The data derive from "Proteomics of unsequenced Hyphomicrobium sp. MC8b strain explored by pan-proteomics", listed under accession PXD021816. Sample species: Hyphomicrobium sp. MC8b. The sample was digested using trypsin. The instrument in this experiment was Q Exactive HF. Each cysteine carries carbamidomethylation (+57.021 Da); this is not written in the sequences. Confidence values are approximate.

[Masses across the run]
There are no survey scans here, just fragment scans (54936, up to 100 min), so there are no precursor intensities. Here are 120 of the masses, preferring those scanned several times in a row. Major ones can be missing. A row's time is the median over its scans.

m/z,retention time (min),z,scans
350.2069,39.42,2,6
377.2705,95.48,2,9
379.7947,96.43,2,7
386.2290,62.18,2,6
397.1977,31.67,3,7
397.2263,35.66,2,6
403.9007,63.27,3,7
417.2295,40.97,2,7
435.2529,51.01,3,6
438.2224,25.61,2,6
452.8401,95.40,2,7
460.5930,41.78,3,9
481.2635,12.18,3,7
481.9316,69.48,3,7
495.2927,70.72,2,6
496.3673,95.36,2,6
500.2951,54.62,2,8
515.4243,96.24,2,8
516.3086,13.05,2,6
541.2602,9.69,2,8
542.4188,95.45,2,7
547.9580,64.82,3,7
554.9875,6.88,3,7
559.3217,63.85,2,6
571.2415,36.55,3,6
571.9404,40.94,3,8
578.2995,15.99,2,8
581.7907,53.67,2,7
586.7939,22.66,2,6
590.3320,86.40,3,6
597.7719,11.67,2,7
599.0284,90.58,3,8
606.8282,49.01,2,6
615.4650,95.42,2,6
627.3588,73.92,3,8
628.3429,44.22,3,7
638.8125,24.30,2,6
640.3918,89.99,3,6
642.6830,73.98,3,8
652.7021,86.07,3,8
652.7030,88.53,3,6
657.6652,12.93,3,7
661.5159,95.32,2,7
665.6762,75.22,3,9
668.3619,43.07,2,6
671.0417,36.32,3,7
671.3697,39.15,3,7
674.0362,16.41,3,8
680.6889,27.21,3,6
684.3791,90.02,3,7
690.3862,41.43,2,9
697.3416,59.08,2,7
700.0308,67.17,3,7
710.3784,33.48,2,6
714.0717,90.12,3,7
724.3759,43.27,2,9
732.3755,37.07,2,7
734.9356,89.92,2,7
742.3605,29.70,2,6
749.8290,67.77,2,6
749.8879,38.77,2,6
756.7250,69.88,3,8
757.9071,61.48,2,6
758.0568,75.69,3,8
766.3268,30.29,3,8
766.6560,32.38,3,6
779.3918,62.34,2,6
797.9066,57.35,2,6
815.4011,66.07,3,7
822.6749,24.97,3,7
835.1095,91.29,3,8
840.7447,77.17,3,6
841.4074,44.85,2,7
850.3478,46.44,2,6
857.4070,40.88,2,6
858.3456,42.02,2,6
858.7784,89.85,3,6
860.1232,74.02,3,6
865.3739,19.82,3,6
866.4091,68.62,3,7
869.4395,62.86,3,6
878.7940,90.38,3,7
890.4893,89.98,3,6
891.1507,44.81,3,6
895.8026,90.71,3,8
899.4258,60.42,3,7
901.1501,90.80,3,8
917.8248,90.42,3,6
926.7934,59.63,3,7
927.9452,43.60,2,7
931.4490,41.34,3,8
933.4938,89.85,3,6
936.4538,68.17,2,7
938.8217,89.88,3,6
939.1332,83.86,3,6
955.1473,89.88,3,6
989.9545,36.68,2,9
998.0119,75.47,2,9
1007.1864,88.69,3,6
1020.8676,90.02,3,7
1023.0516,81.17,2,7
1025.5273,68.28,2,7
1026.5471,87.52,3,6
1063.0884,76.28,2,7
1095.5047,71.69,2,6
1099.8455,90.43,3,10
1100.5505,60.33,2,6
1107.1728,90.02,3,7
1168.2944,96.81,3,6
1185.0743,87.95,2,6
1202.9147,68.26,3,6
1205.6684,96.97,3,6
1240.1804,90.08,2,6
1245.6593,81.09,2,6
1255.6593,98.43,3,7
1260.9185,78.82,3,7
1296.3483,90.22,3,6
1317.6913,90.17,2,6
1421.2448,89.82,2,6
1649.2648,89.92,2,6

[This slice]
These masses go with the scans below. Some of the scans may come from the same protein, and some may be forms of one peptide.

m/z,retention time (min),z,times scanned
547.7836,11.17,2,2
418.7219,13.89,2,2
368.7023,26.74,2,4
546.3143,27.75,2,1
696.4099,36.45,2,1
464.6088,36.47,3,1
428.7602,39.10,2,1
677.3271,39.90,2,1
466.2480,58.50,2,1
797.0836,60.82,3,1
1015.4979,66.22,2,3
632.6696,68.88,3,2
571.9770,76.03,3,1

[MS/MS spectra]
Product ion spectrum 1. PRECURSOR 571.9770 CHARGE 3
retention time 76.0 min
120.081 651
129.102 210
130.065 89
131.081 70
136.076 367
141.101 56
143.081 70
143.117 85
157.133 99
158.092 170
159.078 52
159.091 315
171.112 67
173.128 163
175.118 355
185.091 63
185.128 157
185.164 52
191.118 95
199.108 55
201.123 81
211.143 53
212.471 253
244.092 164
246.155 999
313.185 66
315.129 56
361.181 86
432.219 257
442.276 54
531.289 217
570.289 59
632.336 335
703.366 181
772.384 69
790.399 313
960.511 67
Best match: AADQLAALGLSATVADAR
Reliability: high
From: 1-deoxy-D-xylulose-5-phosphate synthase (dxs, A0A1I7NKM9, Hyphomicrobium facile)
Annotation:
131.081 → int. SA-CO
143.081 → b2
143.117 → int. LG-CO
157.133 → int. LA-CO
158.092 → y1-NH3
159.078 → int. SA
171.112 → int. LG
173.128 → int. LS-CO
175.118 → y1
185.128 → int. LA
201.123 → int. LS
244.092 → int. DQ
246.155 → y2
313.185 → int. QLA
315.129 → int. ADQ
361.181 → y3
432.219 → y4
531.289 → y5
570.289 → b6
632.336 → y6
703.366 → y7
772.384 → y8-H2O
790.399 → y8
960.511 → y10

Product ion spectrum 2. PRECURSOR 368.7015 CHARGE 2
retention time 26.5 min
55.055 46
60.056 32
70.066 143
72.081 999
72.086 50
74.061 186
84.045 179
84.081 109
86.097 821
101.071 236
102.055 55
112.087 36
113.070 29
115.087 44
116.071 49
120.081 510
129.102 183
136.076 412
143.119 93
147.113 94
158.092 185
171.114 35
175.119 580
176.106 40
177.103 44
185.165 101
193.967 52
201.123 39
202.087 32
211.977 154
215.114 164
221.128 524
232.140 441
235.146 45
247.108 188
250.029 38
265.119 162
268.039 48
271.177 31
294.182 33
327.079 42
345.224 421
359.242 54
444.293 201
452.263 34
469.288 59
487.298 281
Best match: not identified

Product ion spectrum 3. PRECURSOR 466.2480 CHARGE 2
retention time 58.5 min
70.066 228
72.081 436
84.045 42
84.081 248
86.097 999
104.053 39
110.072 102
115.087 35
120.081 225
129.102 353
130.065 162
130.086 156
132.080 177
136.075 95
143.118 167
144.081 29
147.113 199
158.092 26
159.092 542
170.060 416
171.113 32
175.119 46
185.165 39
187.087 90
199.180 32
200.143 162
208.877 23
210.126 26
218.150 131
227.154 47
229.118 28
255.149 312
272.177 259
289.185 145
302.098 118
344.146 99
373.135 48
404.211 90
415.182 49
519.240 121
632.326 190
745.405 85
Best match: WLLDDAAK
Reliability: high
From: SAM dependent methyltransferase (HYPDE_27728, N0BAS1, Hyphomicrobium denitrificans)
Annotation:
84.081 → immonium K-NH3
86.097 → immonium L/I
129.102 → y1-H2O
130.086 → y1-NH3
147.113 → y1
159.092 → immonium W
218.150 → y2
229.118 → int. LD
272.177 → a2
289.185 → y3
302.098 → int. DDA
344.146 → int. LDD
373.135 → int. DDAA
404.211 → y4
415.182 → int. LDDA
519.240 → y5
632.326 → y6
745.405 → y7

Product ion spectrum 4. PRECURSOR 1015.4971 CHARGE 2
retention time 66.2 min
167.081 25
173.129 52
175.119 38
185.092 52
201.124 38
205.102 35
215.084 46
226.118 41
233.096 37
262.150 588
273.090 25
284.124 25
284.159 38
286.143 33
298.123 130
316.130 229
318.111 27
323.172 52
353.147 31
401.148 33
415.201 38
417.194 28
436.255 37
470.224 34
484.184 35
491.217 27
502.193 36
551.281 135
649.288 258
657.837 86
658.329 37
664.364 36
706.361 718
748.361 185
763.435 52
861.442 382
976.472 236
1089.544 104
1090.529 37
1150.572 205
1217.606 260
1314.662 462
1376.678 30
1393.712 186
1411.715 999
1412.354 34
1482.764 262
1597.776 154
Best match: MTTVDAPPGAIDIVGTGGDSR
Reliability: high
From: Anthranilate phosphoribosyltransferase (trpD, N0BBS1, Hyphomicrobium denitrificans)
Annotation:
173.129 → int. TV-CO
175.119 → y1
201.124 → int. TV
205.102 → a2
215.084 → b2-H2O
226.118 → int. PGA
233.096 → b2
262.150 → y2
284.124 → int. DAP
316.130 → b3-H2O
323.172 → int. APPG
415.201 → b4-H2O
417.194 → int. TTVD
436.255 → int. PPGAI
491.217 → y5
551.281 → int. PPGAID
649.288 → y7
657.837 → y14++
706.361 → y15++
748.361 → y8
861.442 → y9
976.472 → y10
1089.544 → y11
1217.606 → y13
1314.662 → y14
1393.712 → y15-H2O
1411.715 → y15
1482.764 → y16
1597.776 → y17

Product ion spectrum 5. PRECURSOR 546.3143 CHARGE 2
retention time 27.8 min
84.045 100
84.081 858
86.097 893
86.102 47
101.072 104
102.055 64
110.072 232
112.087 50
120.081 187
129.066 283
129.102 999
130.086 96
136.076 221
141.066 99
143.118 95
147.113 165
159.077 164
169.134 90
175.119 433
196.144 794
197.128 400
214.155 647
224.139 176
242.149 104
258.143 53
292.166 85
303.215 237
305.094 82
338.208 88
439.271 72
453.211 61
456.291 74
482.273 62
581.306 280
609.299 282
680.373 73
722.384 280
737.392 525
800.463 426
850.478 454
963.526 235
Best match: QILGVYDRK
Reliability: high
From: Anthranilate phosphoribosyltransferase (trpD, N0BBS1, Hyphomicrobium denitrificans)
Annotation:
84.045 → immonium Q-NH3
84.081 → immonium K-NH3
86.097 → immonium L/I
101.072 → a1
112.087 → immonium R-NH3
129.102 → y1-H2O
130.086 → y1-NH3
136.076 → immonium Y
147.113 → y1
214.155 → a2
224.139 → b2-H2O
242.149 → b2
303.215 → y2
338.208 → b3-NH3
581.306 → y4
680.373 → y5
737.392 → y6
850.478 → y7

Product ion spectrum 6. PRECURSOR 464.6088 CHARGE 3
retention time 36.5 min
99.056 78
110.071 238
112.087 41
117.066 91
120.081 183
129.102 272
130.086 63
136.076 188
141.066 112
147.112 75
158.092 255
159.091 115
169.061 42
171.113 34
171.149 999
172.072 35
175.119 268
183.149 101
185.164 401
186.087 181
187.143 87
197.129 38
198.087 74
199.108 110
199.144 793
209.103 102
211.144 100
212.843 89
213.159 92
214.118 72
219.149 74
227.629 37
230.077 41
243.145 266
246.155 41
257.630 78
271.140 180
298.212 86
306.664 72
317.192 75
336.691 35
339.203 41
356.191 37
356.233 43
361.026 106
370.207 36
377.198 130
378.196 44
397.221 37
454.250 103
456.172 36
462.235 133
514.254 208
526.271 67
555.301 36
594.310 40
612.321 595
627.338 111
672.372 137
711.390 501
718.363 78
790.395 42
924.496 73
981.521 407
Best match: VVVLGGGVVGTHAAR
Reliability: high
From: Alanine dehydrogenase (HYPDE_32958, N0B419, Hyphomicrobium denitrificans)
Annotation:
110.071 → immonium H
112.087 → immonium R-NH3
158.092 → y1-NH3
171.113 → int. LG
171.149 → a2
172.072 → int. GGG
175.119 → y1
185.164 → int. VL-CO
199.144 → b2
209.103 → int. HA
213.159 → int. VL
214.118 → int. GGV
227.629 → y4++
246.155 → y2
271.140 → int. GGGV
298.212 → b3
306.664 → y6++
317.192 → y3
397.221 → y8-NH3++
454.250 → y4
555.301 → y5
594.310 → y6-H2O
612.321 → y6
711.390 → y7
924.496 → y10
981.521 → y11

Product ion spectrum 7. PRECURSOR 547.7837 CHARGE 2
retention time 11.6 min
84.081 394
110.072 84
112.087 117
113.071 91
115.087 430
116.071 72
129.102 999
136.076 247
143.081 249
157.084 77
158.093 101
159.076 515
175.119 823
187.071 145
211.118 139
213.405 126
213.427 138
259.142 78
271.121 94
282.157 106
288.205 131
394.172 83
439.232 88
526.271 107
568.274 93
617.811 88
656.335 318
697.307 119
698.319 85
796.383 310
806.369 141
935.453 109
Best match: AARVEEYTR
Reliability: high
From: 1-deoxy-D-xylulose-5-phosphate synthase (dxs, A0A1I7NKM9, Hyphomicrobium facile)
Annotation:
112.087 → immonium R-NH3
115.087 → a2
136.076 → immonium Y
143.081 → b2
158.093 → y1-NH3
175.119 → y1
259.142 → y2-NH3
282.157 → b3-NH3
439.232 → y3
568.274 → y4
656.335 → b6
697.307 → y5
796.383 → y6
935.453 → y7-NH3

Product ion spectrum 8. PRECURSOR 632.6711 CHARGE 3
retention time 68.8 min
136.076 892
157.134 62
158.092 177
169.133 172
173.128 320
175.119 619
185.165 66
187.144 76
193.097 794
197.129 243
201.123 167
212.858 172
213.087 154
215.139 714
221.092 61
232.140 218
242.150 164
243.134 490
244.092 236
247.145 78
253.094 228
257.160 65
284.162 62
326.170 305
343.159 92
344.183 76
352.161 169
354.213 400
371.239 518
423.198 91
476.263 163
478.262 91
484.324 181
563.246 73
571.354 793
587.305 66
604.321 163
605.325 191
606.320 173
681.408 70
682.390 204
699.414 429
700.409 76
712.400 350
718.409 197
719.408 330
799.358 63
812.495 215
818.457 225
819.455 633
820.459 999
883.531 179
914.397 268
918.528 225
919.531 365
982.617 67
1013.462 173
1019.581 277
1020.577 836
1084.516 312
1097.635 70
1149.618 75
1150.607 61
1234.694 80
Best match: GYDQVVHDVALQSLPVR
Reliability: low
Also possible: GYDQVVHDVAIQSLPVR (low)
From: 1-deoxy-D-xylulose-5-phosphate synthase (dxs, A0A1I7NKM9, Hyphomicrobium facile)
Annotation (top candidate):
136.076 → immonium Y
158.092 → y1-NH3
169.133 → int. PV-CO
173.128 → int. SL-CO
175.119 → y1
193.097 → a2
197.129 → int. PV
201.123 → int. SL
221.092 → b2
242.150 → int. LQ
244.092 → int. DQ
253.094 → int. HD
257.160 → y2-NH3
343.159 → int. DQV
352.161 → int. VHD
354.213 → y3-NH3
371.239 → y3
423.198 → int. HDVA
484.324 → y4
563.246 → b5
571.354 → y5
681.408 → y6-H2O
682.390 → y6-NH3
699.414 → y6
799.358 → b7
812.495 → y7
883.531 → y8
914.397 → b8
982.617 → y9
1013.462 → b9
1084.516 → b10
1097.635 → y10
1234.694 → y11

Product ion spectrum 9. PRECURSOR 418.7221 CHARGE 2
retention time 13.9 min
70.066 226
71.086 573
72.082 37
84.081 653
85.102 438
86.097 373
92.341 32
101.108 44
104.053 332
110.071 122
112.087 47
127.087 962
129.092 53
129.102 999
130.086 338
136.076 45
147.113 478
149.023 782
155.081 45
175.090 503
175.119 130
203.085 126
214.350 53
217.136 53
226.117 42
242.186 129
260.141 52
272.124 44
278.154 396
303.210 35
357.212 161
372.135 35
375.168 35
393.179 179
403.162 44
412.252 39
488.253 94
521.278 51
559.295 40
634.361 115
Best match: AMLKDMK
Reliability: high
From: Alanine dehydrogenase (HYPDE_32958, N0B419, Hyphomicrobium denitrificans)
Annotation:
84.081 → immonium K-NH3
86.097 → immonium L/I
101.108 → immonium K
104.053 → immonium M
129.102 → y1-H2O
130.086 → y1-NH3
147.113 → y1
175.090 → a2
203.085 → b2
260.141 → y2-H2O
278.154 → y2
357.212 → int. LKD
375.168 → y3-H2O
393.179 → y3
488.253 → int. MLKD
521.278 → y4
559.295 → b5
634.361 → y5

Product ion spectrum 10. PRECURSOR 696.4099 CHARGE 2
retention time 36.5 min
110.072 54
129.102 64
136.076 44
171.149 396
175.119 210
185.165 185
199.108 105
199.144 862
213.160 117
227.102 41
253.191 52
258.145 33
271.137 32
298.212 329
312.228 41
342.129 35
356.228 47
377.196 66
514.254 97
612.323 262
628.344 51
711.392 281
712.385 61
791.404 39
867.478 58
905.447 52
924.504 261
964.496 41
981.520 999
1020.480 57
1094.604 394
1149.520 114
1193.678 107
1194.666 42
Same neutral mass as scan 6, at another charge and at about the same time. Shared peaks include that scan's b2, b3, y1, y6, y7, y10 and y11.
Best match: VVVLGGGVVGTHAAR
Reliability: high
From: Alanine dehydrogenase (HYPDE_32958, N0B419, Hyphomicrobium denitrificans)
Annotation:
110.072 → immonium H
171.149 → a2
175.119 → y1
185.165 → int. VL-CO
199.144 → b2
213.160 → int. VL
258.145 → int. VGT
298.212 → b3
312.228 → int. VVL
612.323 → y6
711.392 → y7
867.478 → y9
924.504 → y10
964.496 → y11-NH3
981.520 → y11
1094.604 → y12
1193.678 → y13

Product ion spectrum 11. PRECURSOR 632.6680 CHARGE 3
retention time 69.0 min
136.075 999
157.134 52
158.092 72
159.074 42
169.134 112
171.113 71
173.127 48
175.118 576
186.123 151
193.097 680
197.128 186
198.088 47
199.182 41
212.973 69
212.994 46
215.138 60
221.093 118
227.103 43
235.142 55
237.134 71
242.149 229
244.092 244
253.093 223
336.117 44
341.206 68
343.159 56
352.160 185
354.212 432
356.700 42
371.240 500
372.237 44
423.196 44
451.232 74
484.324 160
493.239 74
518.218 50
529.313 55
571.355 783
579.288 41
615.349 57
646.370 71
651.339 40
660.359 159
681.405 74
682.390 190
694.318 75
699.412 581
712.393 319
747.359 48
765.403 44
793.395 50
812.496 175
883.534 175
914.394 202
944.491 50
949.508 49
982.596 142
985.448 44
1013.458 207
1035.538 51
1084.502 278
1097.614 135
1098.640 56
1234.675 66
Best match: GYDQVVHDVALQSLPVR
Reliability: low
Also possible: GYDQVVHDVAIQSLPVR (low)
From: 1-deoxy-D-xylulose-5-phosphate synthase (dxs, A0A1I7NKM9, Hyphomicrobium facile)
Annotation (top candidate):
136.075 → immonium Y
158.092 → y1-NH3
169.134 → int. PV-CO
171.113 → int. VA
175.118 → y1
186.123 → y3++
193.097 → a2
197.128 → int. PV
221.093 → b2
237.134 → int. VH
242.149 → int. LQ
244.092 → int. DQ
253.093 → int. HD
336.117 → b3
341.206 → y6-H2O++
343.159 → int. DQV
352.160 → int. VHD
354.212 → y3-NH3
371.240 → y3
423.196 → int. HDVA
484.324 → y4
571.355 → y5
681.405 → y6-H2O
682.390 → y6-NH3
699.412 → y6
812.496 → y7
883.534 → y8
914.394 → b8
982.596 → y9
1013.458 → b9
1084.502 → b10
1097.614 → y10
1234.675 → y11

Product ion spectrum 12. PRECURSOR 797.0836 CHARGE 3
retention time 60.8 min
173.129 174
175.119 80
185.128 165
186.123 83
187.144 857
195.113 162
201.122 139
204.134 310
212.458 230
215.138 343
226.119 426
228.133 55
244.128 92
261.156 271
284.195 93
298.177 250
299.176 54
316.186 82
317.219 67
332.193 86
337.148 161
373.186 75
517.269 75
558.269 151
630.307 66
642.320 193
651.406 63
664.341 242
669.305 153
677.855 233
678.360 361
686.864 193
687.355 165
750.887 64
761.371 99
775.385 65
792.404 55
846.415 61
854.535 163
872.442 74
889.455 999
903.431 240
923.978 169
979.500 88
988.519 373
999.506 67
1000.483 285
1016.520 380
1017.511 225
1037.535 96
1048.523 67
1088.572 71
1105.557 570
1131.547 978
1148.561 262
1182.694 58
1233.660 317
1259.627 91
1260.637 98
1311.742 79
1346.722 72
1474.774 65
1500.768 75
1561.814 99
Best match: unidentified

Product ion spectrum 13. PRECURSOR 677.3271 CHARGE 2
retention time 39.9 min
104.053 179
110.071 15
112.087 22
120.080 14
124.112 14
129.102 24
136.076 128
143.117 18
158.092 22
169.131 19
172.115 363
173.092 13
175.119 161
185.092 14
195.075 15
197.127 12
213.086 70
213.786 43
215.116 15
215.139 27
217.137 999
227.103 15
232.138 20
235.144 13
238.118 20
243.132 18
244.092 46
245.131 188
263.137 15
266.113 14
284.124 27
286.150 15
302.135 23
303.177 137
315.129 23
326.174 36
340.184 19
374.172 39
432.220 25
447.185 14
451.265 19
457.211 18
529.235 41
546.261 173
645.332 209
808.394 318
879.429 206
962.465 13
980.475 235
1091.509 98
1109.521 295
Best match: unidentified

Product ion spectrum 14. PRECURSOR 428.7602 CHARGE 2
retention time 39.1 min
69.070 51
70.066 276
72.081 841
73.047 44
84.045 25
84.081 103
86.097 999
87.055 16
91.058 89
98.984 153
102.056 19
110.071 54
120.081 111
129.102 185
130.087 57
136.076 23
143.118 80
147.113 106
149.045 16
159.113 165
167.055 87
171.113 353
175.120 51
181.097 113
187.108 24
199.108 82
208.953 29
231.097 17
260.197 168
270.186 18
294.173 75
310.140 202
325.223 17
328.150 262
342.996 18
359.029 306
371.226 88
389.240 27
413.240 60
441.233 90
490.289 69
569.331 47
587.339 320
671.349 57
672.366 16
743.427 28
Best match: IGVPTEIK
Reliability: high
From: Alanine dehydrogenase (HYPDE_32958, N0B419, Hyphomicrobium denitrificans)
Annotation:
70.066 → immonium P
72.081 → immonium V
84.045 → immonium E-H2O
84.081 → immonium K-NH3
86.097 → immonium L/I
102.056 → immonium E
129.102 → y1-H2O
130.087 → y1-NH3
143.118 → a2
147.113 → y1
171.113 → b2
181.097 → int. PT-H2O
199.108 → int. PT
231.097 → int. TE
260.197 → y2
294.173 → y5++
310.140 → int. PTE-H2O
328.150 → int. PTE
371.226 → y3-H2O
389.240 → y3
441.233 → int. PTEI
490.289 → y4
569.331 → y5-H2O
587.339 → y5
743.427 → y7

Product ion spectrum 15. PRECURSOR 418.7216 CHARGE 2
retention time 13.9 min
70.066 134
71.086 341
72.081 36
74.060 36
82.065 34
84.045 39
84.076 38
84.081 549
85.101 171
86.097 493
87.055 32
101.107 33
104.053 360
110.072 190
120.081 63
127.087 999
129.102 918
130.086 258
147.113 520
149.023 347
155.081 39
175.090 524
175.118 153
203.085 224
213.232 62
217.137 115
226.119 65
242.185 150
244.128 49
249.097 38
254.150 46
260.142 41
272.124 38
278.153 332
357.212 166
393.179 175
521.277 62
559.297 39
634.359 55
Same precursor as scan 9 and at about the same time. The peaks in common include scan 9's b2, y1, y2, y3, y4 and y5.
Best match: AMLKDMK
Reliability: high
From: Alanine dehydrogenase (HYPDE_32958, N0B419, Hyphomicrobium denitrificans)
Annotation:
84.081 → immonium K-NH3
86.097 → immonium L/I
101.107 → immonium K
104.053 → immonium M
129.102 → y1-H2O
130.086 → y1-NH3
147.113 → y1
175.090 → a2
203.085 → b2
260.142 → y2-H2O
278.153 → y2
357.212 → int. LKD
393.179 → y3
521.277 → y4
634.359 → y5

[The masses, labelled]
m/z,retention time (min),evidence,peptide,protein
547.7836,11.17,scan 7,AARVEEYTR,dxs
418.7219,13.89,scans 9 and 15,AMLKDMK,Alanine dehydrogenase (N0B419)
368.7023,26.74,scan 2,unknown,-
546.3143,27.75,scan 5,QILGVYDRK,trpD
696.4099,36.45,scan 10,VVVLGGGVVGTHAAR,Alanine dehydrogenase (N0B419)
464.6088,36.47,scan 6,VVVLGGGVVGTHAAR,Alanine dehydrogenase (N0B419)
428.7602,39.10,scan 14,IGVPTEIK,Alanine dehydrogenase (N0B419)
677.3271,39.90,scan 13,unknown,-
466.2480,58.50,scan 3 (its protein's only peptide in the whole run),WLLDDAAK,SAM dependent methyltransferase (N0BAS1) (rests on one peptide)
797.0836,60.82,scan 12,unknown,-
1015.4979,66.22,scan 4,MTTVDAPPGAIDIVGTGGDSR,trpD
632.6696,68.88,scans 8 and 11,GYDQVVHDVALQSLPVR (I or L uncertain),dxs
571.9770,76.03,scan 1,AADQLAALGLSATVADAR,dxs

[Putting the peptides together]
- Scans 1, 7, 8 and 11: 3 peptides of 1-deoxy-D-xylulose-5-phosphate synthase (dxs, A0A1I7NKM9, Hyphomicrobium facile). These scans cover residues 230-238, 404-420 and 527-544 of its 644 residues.
- Scans 4 and 5: 2 peptides of Anthranilate phosphoribosyltransferase (trpD, N0BBS1, Hyphomicrobium denitrificans). These scans cover residues 80-100 and 204-212 of its 352 residues.
- Scans 6, 9, 10, 14 and 15: 3 peptides of Alanine dehydrogenase (HYPDE_32958, N0B419, Hyphomicrobium denitrificans). These scans cover residues 3-10, 171-185 and 253-259 of its 374 residues.